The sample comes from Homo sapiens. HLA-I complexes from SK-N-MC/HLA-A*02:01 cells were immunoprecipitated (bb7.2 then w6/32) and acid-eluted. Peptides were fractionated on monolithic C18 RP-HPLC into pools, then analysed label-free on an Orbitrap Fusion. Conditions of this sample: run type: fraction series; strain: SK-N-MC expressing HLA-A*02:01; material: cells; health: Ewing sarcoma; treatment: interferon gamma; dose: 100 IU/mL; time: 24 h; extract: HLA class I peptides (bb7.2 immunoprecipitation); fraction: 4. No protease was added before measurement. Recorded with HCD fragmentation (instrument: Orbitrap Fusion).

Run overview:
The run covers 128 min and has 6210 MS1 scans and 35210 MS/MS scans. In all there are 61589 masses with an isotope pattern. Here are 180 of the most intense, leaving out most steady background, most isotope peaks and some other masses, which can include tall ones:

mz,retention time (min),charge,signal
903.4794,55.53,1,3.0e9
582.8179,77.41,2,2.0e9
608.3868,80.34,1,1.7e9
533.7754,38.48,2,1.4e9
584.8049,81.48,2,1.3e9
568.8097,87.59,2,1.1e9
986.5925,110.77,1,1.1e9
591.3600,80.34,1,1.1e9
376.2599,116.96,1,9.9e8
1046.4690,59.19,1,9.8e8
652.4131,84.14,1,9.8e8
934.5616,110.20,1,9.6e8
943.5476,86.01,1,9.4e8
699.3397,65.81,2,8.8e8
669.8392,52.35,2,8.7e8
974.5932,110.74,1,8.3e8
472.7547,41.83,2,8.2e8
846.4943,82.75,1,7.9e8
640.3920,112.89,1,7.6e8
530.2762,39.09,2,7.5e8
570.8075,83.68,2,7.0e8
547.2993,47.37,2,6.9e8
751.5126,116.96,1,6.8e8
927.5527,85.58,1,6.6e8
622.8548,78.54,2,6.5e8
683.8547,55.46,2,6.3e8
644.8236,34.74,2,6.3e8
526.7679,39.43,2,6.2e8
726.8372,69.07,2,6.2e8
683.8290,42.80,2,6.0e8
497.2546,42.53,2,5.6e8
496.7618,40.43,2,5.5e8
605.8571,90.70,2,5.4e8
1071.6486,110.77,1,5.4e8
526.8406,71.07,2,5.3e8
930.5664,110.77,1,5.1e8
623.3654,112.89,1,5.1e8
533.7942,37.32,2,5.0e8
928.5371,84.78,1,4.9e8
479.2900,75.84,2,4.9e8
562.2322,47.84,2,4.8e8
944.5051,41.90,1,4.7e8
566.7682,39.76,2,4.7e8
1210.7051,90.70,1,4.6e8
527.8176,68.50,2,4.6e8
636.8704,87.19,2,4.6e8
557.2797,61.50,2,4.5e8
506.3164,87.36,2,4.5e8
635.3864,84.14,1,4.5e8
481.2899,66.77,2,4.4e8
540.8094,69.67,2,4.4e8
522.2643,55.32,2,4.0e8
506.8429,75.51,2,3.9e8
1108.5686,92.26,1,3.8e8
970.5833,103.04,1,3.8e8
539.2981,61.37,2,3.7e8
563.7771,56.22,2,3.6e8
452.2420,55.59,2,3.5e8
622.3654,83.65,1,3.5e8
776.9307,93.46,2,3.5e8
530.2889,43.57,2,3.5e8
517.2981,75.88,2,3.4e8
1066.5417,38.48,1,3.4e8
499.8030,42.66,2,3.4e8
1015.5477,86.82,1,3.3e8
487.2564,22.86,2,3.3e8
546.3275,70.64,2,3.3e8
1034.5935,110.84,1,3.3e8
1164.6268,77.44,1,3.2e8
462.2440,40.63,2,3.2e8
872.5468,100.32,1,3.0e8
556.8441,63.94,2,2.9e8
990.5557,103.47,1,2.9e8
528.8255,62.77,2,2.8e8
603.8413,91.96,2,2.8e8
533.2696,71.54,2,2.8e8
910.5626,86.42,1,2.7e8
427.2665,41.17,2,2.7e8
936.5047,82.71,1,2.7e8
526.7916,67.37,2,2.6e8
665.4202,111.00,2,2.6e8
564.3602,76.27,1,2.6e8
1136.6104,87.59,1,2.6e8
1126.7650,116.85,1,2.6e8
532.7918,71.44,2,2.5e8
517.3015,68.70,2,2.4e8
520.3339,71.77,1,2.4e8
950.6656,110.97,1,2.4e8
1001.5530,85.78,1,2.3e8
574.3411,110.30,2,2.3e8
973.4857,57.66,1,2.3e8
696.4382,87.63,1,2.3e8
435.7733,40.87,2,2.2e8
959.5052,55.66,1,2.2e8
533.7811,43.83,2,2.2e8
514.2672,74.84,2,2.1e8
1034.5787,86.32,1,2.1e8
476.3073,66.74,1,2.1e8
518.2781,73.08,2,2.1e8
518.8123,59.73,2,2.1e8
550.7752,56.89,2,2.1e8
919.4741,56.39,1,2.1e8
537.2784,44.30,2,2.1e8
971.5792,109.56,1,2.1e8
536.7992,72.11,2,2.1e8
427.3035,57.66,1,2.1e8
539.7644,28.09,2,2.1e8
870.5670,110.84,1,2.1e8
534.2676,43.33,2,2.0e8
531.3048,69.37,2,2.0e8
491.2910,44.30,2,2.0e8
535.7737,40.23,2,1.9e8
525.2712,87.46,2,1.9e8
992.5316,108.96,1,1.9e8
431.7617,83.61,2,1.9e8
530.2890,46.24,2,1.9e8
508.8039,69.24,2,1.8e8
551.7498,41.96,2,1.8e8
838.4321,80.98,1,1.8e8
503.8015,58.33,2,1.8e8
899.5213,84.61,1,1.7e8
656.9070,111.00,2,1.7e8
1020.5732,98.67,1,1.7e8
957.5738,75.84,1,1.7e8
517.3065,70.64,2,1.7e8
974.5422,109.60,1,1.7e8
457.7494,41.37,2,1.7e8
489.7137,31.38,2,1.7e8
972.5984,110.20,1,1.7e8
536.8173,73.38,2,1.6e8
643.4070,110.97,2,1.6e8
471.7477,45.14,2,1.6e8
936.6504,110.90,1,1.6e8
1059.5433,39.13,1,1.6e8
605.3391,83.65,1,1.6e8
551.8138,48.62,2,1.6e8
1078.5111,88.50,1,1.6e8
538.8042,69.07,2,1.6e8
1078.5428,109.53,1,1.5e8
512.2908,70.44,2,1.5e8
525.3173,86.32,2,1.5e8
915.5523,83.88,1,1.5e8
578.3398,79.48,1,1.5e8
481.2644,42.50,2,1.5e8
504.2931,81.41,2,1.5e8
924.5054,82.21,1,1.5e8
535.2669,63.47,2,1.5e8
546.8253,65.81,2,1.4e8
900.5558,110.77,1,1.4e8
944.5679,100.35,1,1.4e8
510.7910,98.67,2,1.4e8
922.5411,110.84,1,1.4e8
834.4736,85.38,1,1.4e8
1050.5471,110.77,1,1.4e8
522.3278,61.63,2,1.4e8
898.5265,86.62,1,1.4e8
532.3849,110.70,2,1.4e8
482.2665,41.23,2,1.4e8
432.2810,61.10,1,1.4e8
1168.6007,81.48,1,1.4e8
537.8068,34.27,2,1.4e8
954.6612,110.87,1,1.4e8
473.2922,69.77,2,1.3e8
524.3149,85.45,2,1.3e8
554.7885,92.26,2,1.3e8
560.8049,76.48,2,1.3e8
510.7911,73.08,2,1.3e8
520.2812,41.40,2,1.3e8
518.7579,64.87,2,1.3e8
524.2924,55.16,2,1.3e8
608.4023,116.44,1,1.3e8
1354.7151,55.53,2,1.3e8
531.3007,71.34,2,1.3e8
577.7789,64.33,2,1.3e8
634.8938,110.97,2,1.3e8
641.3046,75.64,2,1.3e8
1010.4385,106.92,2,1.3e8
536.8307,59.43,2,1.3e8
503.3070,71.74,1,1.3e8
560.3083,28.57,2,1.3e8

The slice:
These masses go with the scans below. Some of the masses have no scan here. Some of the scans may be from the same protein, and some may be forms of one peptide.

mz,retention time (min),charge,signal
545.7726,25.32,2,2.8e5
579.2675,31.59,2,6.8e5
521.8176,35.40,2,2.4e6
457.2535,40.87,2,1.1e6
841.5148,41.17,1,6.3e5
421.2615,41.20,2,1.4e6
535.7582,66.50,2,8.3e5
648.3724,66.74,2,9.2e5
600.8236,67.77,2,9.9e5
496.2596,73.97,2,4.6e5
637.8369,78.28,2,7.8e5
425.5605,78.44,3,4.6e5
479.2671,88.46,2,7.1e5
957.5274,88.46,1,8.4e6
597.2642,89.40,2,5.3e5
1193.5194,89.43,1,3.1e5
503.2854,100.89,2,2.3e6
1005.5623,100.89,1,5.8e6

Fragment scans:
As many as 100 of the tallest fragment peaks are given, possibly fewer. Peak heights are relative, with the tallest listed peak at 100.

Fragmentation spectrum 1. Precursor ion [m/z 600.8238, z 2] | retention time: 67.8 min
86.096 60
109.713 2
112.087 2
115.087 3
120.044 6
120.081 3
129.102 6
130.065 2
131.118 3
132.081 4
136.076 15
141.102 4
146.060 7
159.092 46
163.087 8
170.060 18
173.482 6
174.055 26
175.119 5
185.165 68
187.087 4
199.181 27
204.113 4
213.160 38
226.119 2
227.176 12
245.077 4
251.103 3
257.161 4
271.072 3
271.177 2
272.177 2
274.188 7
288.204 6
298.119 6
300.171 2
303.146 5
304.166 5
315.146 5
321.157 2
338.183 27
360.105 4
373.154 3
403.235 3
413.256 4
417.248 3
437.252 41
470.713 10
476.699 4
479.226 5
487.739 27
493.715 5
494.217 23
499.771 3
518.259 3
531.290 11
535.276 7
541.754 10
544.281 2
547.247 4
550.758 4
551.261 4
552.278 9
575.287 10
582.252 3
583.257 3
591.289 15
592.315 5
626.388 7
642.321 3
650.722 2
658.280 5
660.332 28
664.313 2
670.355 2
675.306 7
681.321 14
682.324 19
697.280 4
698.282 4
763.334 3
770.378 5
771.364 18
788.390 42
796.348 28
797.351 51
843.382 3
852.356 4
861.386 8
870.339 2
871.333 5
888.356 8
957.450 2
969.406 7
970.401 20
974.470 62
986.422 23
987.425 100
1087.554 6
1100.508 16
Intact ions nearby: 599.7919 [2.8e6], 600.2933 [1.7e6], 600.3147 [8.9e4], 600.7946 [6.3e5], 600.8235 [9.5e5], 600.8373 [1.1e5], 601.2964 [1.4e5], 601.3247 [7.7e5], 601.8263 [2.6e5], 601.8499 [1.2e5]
Peak identities:
288.204 → y2 +RL
417.248 → y3 +E
531.290 → y4 +N
660.332 → y5 +E
788.390 → y6 +Q
974.470 → y7 +W
487.739 → y7 2+
1087.554 → y8 +L
544.281 → y8 2+
227.176 → b2 +LL
413.256 → b3 +W
670.355 → b5 +QE
535.276 → b8 2+ +NER
271.177 → y2-NH3
642.321 → y5-H2O
770.378 → y6-H2O
771.364 → y6-NH3
957.450 → y7-NH3
479.226 → y7-NH3 2+
199.181 → a2
592.315 → prec-NH3 2+
86.096 → imm L/I
112.087 → imm R-NH3
159.092 → imm W
Rank 1: LLWQENERL, probability 0.99

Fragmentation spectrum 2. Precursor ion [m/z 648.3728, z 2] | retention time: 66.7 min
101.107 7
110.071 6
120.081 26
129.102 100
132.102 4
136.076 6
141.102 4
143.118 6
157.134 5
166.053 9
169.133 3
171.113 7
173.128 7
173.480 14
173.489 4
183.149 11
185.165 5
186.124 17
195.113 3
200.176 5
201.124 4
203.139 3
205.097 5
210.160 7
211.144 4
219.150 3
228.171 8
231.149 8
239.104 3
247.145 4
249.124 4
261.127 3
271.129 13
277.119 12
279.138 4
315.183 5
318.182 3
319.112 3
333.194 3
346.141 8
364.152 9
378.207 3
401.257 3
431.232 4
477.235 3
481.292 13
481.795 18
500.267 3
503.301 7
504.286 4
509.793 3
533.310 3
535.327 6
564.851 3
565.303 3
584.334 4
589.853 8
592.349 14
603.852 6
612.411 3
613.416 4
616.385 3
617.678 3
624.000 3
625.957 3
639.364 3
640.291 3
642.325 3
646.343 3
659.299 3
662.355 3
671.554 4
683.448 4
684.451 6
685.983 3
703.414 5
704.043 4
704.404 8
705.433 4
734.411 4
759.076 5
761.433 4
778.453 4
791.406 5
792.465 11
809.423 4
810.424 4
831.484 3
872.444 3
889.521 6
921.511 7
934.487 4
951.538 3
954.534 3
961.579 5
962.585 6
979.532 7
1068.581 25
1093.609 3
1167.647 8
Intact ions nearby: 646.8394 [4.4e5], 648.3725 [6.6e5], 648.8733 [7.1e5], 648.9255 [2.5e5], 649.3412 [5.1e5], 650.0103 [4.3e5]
Peak identities:
203.139 → y2 +LA
535.327 → y5 +KFG
592.349 → y6 +G
705.433 → y7 +I
792.465 → y8 +S
921.511 → y9 +E
1068.581 → y10 +F
1167.647 → y11 +V
584.334 → y11 2+
228.171 → b2 +KV
504.286 → b4 +FE
704.404 → b6 +SI
761.433 → b7 +G
889.521 → b8 +K
1093.609 → b10 +FG
603.852 → b11 2+ +L
210.160 → b2-H2O
211.144 → b2-NH3
509.793 → b9-H2O 2+
101.107 → a1
200.176 → a2
639.364 → prec-H2O 2+
318.182 → internal FGL
333.194 → internal GKF
346.141 → internal FES-H2O
364.152 → internal FES
477.235 → internal FESI
120.081 → imm F
Rank 1: KVFESIGKFGLA, probability 0.99

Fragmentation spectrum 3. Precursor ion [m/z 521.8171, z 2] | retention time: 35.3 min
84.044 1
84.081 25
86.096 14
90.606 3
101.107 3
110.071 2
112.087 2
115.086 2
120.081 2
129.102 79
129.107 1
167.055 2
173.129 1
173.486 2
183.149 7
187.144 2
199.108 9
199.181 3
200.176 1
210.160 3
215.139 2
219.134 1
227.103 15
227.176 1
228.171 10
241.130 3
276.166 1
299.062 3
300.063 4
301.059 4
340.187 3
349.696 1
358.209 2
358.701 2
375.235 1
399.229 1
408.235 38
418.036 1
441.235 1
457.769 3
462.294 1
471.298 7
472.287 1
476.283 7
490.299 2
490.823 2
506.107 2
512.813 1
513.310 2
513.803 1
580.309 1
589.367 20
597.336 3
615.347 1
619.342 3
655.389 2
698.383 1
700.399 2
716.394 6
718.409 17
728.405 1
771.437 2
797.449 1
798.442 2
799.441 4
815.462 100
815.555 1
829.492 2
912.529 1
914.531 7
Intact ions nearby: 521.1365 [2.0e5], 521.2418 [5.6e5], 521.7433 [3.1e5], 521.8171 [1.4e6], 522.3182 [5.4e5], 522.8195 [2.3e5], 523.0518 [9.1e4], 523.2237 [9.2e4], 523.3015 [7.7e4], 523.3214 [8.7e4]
Peak identities:
219.134 → y2 +TV
375.235 → y3 +R
476.283 → y4 +T
589.367 → y5 +I
718.409 → y6 +E
815.462 → y7 +P
408.235 → y7 2+
914.531 → y8 +V
457.769 → y8 2+
228.171 → b2 +KV
358.209 → y3-NH3
700.399 → y6-H2O
797.449 → y7-H2O
798.442 → y7-NH3
399.229 → y7-H2O 2+
210.160 → b2-H2O
101.107 → a1
200.176 → a2
512.813 → prec-H2O 2+
187.144 → internal IT-CO
199.108 → internal PE-CO
215.139 → internal IT
227.103 → internal PE
340.187 → internal PEI
441.235 → internal PEIT
472.287 → internal ITRT
597.336 → internal PEITR
698.383 → internal PEITRT
84.044 → imm E-H2O
84.081 → imm K-NH3
86.096 → imm L/I
112.087 → imm R-NH3
Rank 1: KVPEITRTV, probability 0.99

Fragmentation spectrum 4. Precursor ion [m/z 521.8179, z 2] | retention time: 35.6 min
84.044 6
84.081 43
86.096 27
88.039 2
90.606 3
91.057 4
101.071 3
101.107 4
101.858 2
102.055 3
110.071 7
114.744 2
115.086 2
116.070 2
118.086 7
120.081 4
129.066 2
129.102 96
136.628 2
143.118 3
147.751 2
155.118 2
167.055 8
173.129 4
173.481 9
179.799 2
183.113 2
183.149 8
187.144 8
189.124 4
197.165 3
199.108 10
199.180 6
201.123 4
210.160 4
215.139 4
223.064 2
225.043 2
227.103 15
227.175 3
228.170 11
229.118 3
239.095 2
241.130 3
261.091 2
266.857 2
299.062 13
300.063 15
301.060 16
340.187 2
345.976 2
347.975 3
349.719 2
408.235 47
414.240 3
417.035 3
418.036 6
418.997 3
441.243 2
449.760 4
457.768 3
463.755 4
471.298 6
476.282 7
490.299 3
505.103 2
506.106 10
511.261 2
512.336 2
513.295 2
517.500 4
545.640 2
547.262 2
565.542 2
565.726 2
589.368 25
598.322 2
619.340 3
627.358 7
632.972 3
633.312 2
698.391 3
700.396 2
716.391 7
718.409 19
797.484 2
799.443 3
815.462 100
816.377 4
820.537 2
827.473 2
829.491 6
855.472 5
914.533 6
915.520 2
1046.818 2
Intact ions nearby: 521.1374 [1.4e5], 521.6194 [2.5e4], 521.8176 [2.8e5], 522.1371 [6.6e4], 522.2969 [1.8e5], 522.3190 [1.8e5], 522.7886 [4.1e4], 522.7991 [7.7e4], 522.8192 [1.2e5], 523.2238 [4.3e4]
Same precursor as scan 3 and at about the same time. Recurring here: scan 3's b2, y4, y5, y6, y7, y7 2+, y8 and y8 2+.
Peak identities:
118.086 → y1 +V
476.282 → y4 +TRT
589.368 → y5 +I
718.409 → y6 +E
815.462 → y7 +P
408.235 → y7 2+
914.533 → y8 +V
457.768 → y8 2+
228.170 → b2 +KV
201.123 → y2-H2O
700.396 → y6-H2O
210.160 → b2-H2O
101.107 → a1
340.187 → internal PEI
84.044 → imm E-H2O
84.081 → imm K-NH3
86.096 → imm L/I
102.055 → imm E
Rank 1: KVPEITRTV, probability 0.99

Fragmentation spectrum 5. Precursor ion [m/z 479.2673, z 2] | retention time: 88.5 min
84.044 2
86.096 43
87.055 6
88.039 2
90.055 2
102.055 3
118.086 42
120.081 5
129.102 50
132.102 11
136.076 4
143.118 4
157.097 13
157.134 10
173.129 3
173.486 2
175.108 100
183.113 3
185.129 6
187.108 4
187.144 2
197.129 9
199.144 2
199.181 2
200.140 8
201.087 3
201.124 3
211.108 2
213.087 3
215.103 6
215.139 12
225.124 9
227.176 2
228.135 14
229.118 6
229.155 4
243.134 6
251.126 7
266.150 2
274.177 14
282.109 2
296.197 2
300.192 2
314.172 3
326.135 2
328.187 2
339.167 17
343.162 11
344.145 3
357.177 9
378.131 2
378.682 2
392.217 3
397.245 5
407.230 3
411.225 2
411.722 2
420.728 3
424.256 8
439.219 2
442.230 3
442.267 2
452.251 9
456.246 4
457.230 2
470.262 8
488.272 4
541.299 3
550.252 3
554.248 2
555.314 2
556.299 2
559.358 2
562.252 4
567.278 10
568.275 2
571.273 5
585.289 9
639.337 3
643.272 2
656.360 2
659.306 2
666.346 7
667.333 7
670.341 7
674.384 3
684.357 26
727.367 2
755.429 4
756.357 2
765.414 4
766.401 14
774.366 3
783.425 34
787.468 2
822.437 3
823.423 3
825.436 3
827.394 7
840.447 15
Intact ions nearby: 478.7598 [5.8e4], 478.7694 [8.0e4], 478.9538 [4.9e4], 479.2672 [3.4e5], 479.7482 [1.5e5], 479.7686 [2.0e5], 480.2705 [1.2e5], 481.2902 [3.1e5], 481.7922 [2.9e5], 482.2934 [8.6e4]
Peak identities:
118.086 → y1 +V
175.108 → y2 +G
274.177 → y3 +V
488.272 → y5 +DV
243.134 → b2 +EL
357.177 → b3 +N
470.262 → b4 +I
585.289 → b5 +D
684.357 → b6 +V
783.425 → b7 +V
840.447 → b8 +G
157.097 → y2-H2O
225.124 → b2-H2O
339.167 → b3-H2O
452.251 → b4-H2O
567.278 → b5-H2O
666.346 → b6-H2O
667.333 → b6-NH3
765.414 → b7-H2O
766.401 → b7-NH3
822.437 → b8-H2O
823.423 → b8-NH3
102.055 → a1
215.139 → a2
442.267 → a4
656.360 → a6
755.429 → a7
187.108 → internal DV-CO
199.144 → internal VV
200.140 → internal LN-CO
201.124 → internal ID-CO
215.103 → internal DV
228.135 → internal LN
229.118 → internal ID
314.172 → internal DVV
328.187 → internal IDV
343.162 → internal NID
442.230 → internal NIDV
456.246 → internal LNID
84.044 → imm E-H2O
86.096 → imm L/I
87.055 → imm N
88.039 → imm D
Rank 1: ELNIDVVGV, probability 0.99

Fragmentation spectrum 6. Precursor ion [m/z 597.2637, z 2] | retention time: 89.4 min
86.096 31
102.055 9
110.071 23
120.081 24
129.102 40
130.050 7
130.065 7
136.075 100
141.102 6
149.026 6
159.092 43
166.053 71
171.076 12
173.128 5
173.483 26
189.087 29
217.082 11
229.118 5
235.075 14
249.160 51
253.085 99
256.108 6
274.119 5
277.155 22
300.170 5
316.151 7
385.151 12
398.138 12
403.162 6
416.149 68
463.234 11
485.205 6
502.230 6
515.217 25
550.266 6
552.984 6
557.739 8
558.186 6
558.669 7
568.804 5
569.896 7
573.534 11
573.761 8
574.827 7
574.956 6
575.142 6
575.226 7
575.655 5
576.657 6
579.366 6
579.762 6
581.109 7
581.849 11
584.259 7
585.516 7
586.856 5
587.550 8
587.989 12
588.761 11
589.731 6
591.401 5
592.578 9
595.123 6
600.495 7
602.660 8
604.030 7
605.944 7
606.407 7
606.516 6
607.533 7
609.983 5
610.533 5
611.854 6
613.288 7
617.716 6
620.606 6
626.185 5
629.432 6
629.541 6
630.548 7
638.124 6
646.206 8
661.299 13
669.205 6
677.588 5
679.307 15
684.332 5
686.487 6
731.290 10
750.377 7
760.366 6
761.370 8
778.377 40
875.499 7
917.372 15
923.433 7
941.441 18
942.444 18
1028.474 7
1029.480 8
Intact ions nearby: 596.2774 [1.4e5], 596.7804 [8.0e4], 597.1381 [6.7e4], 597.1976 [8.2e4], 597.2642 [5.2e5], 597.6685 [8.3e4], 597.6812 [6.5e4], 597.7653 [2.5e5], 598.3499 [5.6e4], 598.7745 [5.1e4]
Peak identities:
166.053 → y1 +M[+15.9949]
253.085 → y2 +S
416.149 → y3 +Y
515.217 → y4 +V
731.290 → y6 +SE
917.372 → y7 +W
277.155 → b2 +YL
463.234 → b3 +W
550.266 → b4 +S
679.307 → b5 +E
778.377 → b6 +V
941.441 → b7 +Y
1028.474 → b8 +S
189.087 → y2-CH4SO
235.075 → y2-H2O
398.138 → y3-H2O
661.299 → b5-H2O
760.366 → b6-H2O
923.433 → b7-H2O
249.160 → a2
750.377 → a6
217.082 → internal SE
229.118 → internal EV
256.108 → internal WS-H2O
274.119 → internal WS
300.170 → internal LW
316.151 → internal SEV
385.151 → internal WSE-H2O
403.162 → internal WSE
502.230 → internal WSEV
86.096 → imm L/I
102.055 → imm E
136.075 → imm Y
159.092 → imm W
942.444 → b7 M+1
1029.480 → b8 M+1
Rank 1: YLWSEVYSM[+15.9949], probability 0.99

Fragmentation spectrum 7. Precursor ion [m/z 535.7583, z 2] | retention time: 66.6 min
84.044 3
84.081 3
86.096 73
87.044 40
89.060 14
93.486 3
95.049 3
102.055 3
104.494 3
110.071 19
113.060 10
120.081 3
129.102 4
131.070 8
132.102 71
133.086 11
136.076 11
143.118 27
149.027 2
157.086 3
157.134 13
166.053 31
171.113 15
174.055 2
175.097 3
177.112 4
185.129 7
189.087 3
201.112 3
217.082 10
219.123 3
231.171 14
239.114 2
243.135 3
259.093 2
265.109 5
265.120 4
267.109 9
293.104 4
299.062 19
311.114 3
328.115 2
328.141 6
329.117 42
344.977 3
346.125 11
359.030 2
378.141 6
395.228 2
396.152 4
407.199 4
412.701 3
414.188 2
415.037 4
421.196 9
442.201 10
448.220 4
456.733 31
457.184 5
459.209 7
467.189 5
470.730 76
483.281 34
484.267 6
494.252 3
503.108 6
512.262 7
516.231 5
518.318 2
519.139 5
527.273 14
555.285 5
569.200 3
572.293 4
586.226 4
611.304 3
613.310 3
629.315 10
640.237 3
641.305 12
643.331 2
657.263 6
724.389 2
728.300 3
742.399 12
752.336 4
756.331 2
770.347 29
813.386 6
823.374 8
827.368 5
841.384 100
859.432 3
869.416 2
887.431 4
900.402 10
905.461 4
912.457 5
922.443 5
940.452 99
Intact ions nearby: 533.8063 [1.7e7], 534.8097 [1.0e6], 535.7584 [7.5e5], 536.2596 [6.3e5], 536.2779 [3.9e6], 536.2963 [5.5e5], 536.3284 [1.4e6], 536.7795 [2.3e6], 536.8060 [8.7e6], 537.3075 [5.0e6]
Peak identities:
166.053 → y1 +M[+15.9949]
329.117 → y2 +Y
442.201 → y3 +I
555.285 → y4 +L
900.402 → y7 +SEE
171.113 → b2 +AV
516.231 → b5 +SEE
629.315 → b6 +L
742.399 → b7 +I
905.461 → b8 +Y
265.120 → y2-CH4SO
611.304 → b6-H2O
724.389 → b7-H2O
143.118 → a2
328.115 → internal SEE-H2O
346.125 → internal SEE
459.209 → internal SEEL
84.044 → imm E-H2O
86.096 → imm L/I
102.055 → imm E
136.076 → imm Y
Rank 1: AVSEELIYM[+15.9949], probability 0.60 / VATEDLIYM[+15.9949], probability 0.40
More than one sequence is compatible with the scan.

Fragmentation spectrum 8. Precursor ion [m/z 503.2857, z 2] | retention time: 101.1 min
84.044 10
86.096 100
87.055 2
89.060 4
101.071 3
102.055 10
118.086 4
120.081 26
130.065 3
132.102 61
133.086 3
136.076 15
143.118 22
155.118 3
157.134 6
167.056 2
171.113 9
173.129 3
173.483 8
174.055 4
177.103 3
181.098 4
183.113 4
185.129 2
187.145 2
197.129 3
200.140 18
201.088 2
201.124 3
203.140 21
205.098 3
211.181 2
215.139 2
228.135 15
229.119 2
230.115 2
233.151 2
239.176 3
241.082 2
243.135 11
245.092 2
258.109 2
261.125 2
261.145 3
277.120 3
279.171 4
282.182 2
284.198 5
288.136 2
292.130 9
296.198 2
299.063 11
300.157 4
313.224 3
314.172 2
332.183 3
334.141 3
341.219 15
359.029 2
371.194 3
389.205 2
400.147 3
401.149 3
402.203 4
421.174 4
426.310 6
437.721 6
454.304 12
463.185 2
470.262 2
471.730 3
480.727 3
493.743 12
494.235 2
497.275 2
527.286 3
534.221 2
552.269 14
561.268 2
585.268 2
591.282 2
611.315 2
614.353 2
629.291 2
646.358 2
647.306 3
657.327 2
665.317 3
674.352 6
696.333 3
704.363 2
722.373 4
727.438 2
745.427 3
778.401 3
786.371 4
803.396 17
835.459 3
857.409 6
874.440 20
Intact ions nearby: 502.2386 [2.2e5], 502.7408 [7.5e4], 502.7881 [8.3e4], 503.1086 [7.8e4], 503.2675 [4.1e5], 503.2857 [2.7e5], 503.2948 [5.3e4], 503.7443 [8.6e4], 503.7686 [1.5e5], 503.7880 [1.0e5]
Peak identities:
132.102 → y1 +L
261.145 → y2 +E
389.205 → y3 +Q
552.269 → y4 +Y
722.373 → y6 +GI
835.459 → y7 +L
171.113 → b2 +GL
284.198 → b3 +L
341.219 → b4 +G
454.304 → b5 +I
745.427 → b7 +YQ
243.135 → y2-H2O
371.194 → y3-H2O
704.363 → y6-H2O
143.118 → a2
313.224 → a4
426.310 → a5
230.115 → internal QE-CO
258.109 → internal QE
292.130 → internal YQ
421.174 → internal YQE
84.044 → imm E-H2O
86.096 → imm L/I
101.071 → imm Q
102.055 → imm E
136.076 → imm Y
Rank 1: GLLGIYQEL, probability 0.99
Likely interfering peptide: NLIEGFEAL/2 at m/z 503.27, with y2 203.140, b2 228.135, y3 332.183, b4 470.262, b5 527.286, y6 665.317, b6 674.352, y7 778.401, b7 803.396, b8 874.440

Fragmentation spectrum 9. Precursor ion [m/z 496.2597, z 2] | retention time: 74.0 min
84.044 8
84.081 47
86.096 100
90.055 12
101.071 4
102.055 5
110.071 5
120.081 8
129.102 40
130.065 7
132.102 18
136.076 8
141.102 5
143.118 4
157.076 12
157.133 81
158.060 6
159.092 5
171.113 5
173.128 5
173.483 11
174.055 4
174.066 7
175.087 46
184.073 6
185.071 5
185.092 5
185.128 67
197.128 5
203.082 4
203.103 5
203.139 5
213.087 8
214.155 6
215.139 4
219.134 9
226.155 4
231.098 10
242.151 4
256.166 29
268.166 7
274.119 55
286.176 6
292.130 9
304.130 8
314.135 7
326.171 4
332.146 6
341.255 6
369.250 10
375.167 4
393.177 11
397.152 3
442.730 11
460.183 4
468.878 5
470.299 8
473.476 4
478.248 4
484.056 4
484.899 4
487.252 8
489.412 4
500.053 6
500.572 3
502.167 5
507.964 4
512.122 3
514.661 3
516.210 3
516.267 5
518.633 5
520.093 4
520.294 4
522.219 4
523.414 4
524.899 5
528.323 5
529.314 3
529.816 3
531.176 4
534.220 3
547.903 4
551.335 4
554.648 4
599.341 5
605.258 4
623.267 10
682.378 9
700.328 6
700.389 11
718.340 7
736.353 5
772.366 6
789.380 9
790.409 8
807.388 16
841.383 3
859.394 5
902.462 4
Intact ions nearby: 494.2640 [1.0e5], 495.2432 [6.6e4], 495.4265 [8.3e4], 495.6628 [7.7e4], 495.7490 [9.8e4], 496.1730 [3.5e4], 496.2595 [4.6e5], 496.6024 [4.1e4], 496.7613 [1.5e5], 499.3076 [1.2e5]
Peak identities: no assignments
Rank 1: unknown

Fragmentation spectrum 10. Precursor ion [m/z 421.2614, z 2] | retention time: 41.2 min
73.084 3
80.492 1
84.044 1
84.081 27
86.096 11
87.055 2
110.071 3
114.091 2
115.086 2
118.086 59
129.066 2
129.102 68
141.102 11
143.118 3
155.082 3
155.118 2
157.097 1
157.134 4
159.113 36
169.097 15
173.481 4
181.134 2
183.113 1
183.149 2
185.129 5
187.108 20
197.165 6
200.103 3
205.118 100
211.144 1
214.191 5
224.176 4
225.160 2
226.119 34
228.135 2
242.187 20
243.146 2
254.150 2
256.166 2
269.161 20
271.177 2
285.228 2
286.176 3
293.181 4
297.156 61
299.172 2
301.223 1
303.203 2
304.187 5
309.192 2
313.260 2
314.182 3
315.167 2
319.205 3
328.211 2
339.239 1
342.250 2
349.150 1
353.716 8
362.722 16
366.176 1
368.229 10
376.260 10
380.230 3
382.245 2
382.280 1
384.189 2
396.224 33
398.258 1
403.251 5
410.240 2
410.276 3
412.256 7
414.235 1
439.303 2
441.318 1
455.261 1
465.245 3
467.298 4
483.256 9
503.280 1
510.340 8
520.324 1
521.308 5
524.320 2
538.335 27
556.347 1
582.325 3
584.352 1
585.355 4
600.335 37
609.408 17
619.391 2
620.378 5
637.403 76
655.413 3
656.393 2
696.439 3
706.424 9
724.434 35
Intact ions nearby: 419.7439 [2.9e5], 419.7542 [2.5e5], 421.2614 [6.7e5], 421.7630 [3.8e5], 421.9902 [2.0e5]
Peak identities:
118.086 → y1 +V
205.118 → y2 +S
304.187 → y3 +V
503.280 → y6 +AGA
600.335 → y7 +P
242.187 → b2 +KI
339.239 → b3 +P
410.276 → b4 +A
467.298 → b5 +G
538.335 → b6 +A
637.403 → b7 +V
319.205 → b7 2+
724.434 → b8 +S
362.722 → b8 2+
187.108 → y2-H2O
286.176 → y3-H2O
414.235 → y5-H2O
582.325 → y7-H2O
224.176 → b2-H2O
225.160 → b2-NH3
520.324 → b6-H2O
521.308 → b6-NH3
619.391 → b7-H2O
620.378 → b7-NH3
706.424 → b8-H2O
353.716 → b8-H2O 2+
214.191 → a2
382.280 → a4
439.303 → a5
510.340 → a6
609.408 → a7
696.439 → a8
412.256 → prec-H2O 2+
129.066 → internal AG
141.102 → internal PA-CO
169.097 → internal PA
183.149 → internal IP-CO
200.103 → internal AGA
211.144 → internal IP
226.119 → internal PAG
228.135 → internal GAV
297.156 → internal PAGA
299.172 → internal AGAV
315.167 → internal GAVS
396.224 → internal PAGAV
483.256 → internal PAGAVS
84.081 → imm K-NH3
86.096 → imm L/I
Rank 1: KIPAGAVSV, probability 0.99

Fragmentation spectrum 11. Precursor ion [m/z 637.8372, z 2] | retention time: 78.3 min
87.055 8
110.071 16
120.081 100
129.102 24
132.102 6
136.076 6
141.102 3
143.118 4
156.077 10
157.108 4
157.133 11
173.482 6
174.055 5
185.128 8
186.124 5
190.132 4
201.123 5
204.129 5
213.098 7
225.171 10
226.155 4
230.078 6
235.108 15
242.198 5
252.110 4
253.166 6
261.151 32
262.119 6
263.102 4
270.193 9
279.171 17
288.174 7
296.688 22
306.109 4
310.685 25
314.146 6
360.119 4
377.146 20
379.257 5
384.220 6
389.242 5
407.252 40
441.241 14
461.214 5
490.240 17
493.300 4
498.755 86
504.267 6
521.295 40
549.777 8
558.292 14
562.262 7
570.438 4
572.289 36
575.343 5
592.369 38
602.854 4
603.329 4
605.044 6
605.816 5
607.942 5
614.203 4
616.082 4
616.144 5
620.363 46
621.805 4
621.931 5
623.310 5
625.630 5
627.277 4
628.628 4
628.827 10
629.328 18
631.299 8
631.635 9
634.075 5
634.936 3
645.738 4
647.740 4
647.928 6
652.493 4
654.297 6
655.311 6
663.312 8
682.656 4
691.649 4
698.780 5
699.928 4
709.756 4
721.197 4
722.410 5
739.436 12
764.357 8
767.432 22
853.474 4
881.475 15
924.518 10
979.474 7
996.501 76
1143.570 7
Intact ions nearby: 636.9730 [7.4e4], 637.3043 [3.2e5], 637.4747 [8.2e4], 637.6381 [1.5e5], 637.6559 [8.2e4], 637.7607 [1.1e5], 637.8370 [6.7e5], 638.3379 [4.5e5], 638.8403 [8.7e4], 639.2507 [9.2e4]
Peak identities:
132.102 → y1 +L
279.171 → y2 +F
655.311 → y5 +FND
270.193 → b2 +RL
407.252 → b3 +H
521.295 → b4 +N
620.363 → b5 +V
310.685 → b5 2+
767.432 → b6 +F
384.220 → b6 2+
881.475 → b7 +N
441.241 → b7 2+
996.501 → b8 +D
498.755 → b8 2+
1143.570 → b9 +F
572.289 → b9 2+
253.166 → b2-NH3
389.242 → b3-H2O
504.267 → b4-NH3
979.474 → b8-NH3
490.240 → b8-NH3 2+
242.198 → a2
379.257 → a3
493.300 → a4
592.369 → a5
739.436 → a6
853.474 → a7
628.827 → prec-H2O 2+
629.328 → prec-NH3 2+
230.078 → internal ND
235.108 → internal DF-CO
252.110 → internal HN
262.119 → internal FN
263.102 → internal DF
377.146 → internal FND
87.055 → imm N
110.071 → imm H
120.081 → imm F
Rank 1: RLHNVFNDFL, probability 0.99

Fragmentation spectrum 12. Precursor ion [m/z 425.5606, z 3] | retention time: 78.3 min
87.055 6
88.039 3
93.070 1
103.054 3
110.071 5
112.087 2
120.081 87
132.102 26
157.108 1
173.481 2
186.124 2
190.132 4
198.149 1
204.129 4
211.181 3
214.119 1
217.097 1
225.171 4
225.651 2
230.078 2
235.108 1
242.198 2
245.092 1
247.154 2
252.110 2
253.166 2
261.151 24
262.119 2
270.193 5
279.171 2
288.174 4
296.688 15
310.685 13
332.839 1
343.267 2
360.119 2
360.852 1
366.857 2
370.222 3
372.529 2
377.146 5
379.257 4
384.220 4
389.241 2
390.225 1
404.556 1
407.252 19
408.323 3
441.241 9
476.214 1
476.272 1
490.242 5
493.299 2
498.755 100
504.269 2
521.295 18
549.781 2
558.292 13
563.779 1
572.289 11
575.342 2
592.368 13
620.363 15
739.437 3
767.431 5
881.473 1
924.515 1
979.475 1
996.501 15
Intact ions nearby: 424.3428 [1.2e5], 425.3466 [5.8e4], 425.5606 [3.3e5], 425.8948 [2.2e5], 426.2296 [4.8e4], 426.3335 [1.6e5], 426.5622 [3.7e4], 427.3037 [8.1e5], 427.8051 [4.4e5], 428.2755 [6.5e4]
Same neutral mass as scan 11, in a different charge state and at about the same time. The peaks in common include that scan's b6 2+, b7, b7 2+, b8, b8 2+, b9 2+, y1 and y2.
Peak identities:
132.102 → y1 +L
279.171 → y2 +F
270.193 → b2 +RL
407.252 → b3 +H
204.129 → b3 2+
521.295 → b4 +N
261.151 → b4 2+
620.363 → b5 +V
310.685 → b5 2+
767.431 → b6 +F
384.220 → b6 2+
881.473 → b7 +N
441.241 → b7 2+
996.501 → b8 +D
498.755 → b8 2+
572.289 → b9 2+ +F
253.166 → b2-NH3
389.241 → b3-H2O
390.225 → b3-NH3
504.269 → b4-NH3
979.475 → b8-NH3
490.242 → b8-NH3 2+
563.779 → b9-NH3 2+
242.198 → a2
379.257 → a3
493.299 → a4
592.368 → a5
739.437 → a6
186.124 → internal NV-CO
214.119 → internal NV
230.078 → internal ND
252.110 → internal HN
262.119 → internal FN
377.146 → internal FND
476.214 → internal VFND
87.055 → imm N
88.039 → imm D
110.071 → imm H
112.087 → imm R-NH3
120.081 → imm F
Rank 1: RLHNVFNDFL, probability 0.99

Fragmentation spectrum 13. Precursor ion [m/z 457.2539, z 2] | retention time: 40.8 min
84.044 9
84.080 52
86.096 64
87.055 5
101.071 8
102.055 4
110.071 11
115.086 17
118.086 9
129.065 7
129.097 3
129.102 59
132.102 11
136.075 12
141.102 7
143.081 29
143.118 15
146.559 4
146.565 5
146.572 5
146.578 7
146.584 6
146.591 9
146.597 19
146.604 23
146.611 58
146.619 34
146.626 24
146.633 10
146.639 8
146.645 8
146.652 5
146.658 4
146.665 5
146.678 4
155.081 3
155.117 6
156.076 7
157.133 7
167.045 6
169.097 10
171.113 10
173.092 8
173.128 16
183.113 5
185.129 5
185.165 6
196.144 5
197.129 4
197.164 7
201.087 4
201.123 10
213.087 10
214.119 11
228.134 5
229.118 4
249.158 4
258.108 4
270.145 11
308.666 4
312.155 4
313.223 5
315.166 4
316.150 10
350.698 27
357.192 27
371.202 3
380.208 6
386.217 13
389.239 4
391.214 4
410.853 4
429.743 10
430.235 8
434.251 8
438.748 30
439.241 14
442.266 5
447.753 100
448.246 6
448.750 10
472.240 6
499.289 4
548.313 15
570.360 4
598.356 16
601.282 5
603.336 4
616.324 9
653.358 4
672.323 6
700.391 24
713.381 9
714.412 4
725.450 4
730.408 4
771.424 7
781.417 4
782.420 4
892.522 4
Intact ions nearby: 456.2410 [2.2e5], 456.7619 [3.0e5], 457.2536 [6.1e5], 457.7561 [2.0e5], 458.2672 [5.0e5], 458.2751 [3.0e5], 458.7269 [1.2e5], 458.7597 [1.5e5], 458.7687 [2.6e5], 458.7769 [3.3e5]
Peak identities:
132.102 → y1 +L
389.239 → y3 +KE
603.336 → y5 +DV
700.391 → y6 +P
350.698 → y6 2+
771.424 → y7 +A
386.217 → y7 2+
143.081 → b2 +AA
214.119 → b3 +A
653.358 → b7
115.086 → a2
448.246 → prec-H2O 2+
84.044 → imm E-H2O
84.080 → imm K-NH3
86.096 → imm L/I
102.055 → imm E
Rank 1: AAAPDVKEL, probability 0.99

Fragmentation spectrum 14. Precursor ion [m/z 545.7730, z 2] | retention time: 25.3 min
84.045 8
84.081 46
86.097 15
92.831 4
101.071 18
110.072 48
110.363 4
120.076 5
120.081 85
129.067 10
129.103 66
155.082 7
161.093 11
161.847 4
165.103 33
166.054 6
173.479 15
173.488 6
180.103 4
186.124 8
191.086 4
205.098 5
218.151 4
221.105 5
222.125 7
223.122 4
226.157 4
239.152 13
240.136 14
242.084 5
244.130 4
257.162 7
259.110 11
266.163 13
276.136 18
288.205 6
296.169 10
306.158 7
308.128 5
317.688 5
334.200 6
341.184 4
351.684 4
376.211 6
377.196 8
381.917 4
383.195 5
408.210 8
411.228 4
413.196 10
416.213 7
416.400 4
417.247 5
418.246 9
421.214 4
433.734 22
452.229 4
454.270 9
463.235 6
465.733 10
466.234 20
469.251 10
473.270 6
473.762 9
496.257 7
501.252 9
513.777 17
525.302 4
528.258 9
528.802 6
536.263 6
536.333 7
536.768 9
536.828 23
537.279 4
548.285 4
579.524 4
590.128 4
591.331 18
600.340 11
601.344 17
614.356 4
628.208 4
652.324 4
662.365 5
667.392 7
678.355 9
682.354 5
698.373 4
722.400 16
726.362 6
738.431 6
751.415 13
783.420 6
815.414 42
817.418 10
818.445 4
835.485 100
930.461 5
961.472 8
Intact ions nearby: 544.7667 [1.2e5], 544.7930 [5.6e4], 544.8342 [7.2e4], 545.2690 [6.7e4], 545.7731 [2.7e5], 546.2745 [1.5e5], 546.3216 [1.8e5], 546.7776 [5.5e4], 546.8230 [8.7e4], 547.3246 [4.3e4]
Peak identities:
161.093 → y2 +AA
308.128 → y3 +M[+15.9949]
421.214 → y4 +L
678.355 → y6 +KE
815.414 → y7 +H
408.210 → y7 2+
276.136 → b2 +FQ
413.196 → b3 +H
783.420 → b6 +KEL
930.461 → b7 +M[+15.9949]
465.733 → b7 2+
501.252 → b8 2+ +A
244.130 → y3-CH4SO
614.356 → y6-CH4SO
751.415 → y7-CH4SO
376.211 → y7-CH4SO 2+
463.235 → y8-H2O 2+
259.110 → b2-NH3
652.324 → b5-H2O
513.777 → prec-CH4SO 2+
536.768 → prec-H2O 2+
84.045 → imm E-H2O
84.081 → imm K-NH3
86.097 → imm L/I
101.071 → imm Q
110.072 → imm H
120.081 → imm F
Rank 1: FQHKELM[+15.9949]AA, probability 0.99
Likely interfering peptide: KQPAHLERL/2 at m/z 546.32, with b2 257.162, y2 288.205, y3 417.247, y5 667.392, y6 738.431, y7 835.485

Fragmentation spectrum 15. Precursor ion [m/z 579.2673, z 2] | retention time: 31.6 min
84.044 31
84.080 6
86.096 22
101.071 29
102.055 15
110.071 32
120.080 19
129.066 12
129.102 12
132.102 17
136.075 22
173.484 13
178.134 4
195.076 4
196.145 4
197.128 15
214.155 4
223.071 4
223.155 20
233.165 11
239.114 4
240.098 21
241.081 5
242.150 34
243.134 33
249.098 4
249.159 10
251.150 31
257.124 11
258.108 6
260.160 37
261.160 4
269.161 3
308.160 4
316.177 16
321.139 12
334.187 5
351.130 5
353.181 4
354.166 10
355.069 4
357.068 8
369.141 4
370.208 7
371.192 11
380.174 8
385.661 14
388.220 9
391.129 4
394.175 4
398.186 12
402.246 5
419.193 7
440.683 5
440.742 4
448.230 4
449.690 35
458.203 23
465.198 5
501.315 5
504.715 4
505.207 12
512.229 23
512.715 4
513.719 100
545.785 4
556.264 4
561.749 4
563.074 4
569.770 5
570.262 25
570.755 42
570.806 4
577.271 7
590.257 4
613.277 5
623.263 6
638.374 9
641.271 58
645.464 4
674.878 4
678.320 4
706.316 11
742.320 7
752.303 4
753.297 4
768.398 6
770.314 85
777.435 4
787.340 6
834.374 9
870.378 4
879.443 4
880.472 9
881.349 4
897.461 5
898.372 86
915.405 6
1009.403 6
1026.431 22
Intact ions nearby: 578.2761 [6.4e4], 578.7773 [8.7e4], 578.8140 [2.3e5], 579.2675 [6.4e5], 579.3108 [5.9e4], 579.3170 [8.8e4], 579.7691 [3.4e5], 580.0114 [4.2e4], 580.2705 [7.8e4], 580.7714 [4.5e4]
Peak identities:
132.102 → y1 +L
260.160 → y2 +Q
388.220 → y3 +Q
251.150 → b2 +HL
398.186 → b3 +M[+15.9949]
512.229 → b4 +N
641.271 → b5 +E
321.139 → b5 2+
770.314 → b6 +E
385.661 → b6 2+
898.372 → b7 +Q
449.690 → b7 2+
1026.431 → b8 +Q
513.719 → b8 2+
242.150 → y2-H2O
243.134 → y2-NH3
370.208 → y3-H2O
371.192 → y3-NH3
334.187 → b3-CH4SO
380.174 → b3-H2O
448.230 → b4-CH4SO
577.271 → b5-CH4SO
623.263 → b5-H2O
706.316 → b6-CH4SO
752.303 → b6-H2O
834.374 → b7-CH4SO
881.349 → b7-NH3
440.683 → b7-H2O 2+
1009.403 → b8-NH3
504.715 → b8-H2O 2+
505.207 → b8-NH3 2+
223.155 → a2
613.277 → a5
742.320 → a6
870.378 → a7
570.262 → prec-H2O 2+
570.755 → prec-NH3 2+
240.098 → internal EQ-H2O
257.124 → internal QQ
258.108 → internal EQ
391.129 → internal M[+15.9949]NE
84.044 → imm E-H2O
86.096 → imm L/I
101.071 → imm Q
102.055 → imm E
110.071 → imm H
Rank 1: HLM[+15.9949]NEEQQL, probability 0.99

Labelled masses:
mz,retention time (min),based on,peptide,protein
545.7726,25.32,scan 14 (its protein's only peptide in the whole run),FQHKELM[+15.9949]AA,CASP2 (rests on one peptide)
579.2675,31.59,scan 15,HLM[+15.9949]NEEQQL,NIN
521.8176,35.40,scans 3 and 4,KVPEITRTV,TNC
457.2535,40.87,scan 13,AAAPDVKEL,TNC
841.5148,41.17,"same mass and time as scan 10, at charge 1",KIPAGAVSV,WASHC2A (or a close relative)
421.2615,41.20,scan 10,KIPAGAVSV,WASHC2A (or a close relative)
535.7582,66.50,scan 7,AVSEELIYM[+15.9949] (uncertain),"PLBD2, if the peptide is right"
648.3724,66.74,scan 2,KVFESIGKFGLA,PHB1
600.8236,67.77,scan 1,LLWQENERL,NIN
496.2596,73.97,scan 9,unknown,-
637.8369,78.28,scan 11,RLHNVFNDFL,WASHC2A (or a close relative)
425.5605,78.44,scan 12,RLHNVFNDFL,WASHC2A (or a close relative)
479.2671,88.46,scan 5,ELNIDVVGV,ODC1
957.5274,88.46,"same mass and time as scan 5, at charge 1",ELNIDVVGV,ODC1
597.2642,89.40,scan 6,YLWSEVYSM[+15.9949],THOP1
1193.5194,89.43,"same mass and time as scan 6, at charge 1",YLWSEVYSM[+15.9949],THOP1
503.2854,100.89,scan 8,GLLGIYQEL,THOP1
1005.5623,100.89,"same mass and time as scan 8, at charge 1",GLLGIYQEL,THOP1

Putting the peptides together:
- Scans 1 and 15: 2 peptides of Ninein (NIN, Q8N4C6). These scans cover residues 1843-1859 of its 2090 residues.
- Scans 3, 4 and 13: 2 peptides of Tenascin (TNC, P24821). These scans cover residues 114-122 and 1837-1845 of its 2201 residues.
- Scans 6 and 8: 2 peptides of Thimet oligopeptidase (THOP1, P52888). These scans cover residues 368-376 and 612-620 of its 689 residues.
- Scans 10, 11 and 12: 2 peptides of WASH complex subunit 2A (WASHC2A, Q641Q2). These scans cover residues 78-87 and 403-411 of its 1341 residues. Each could also come from a close relative.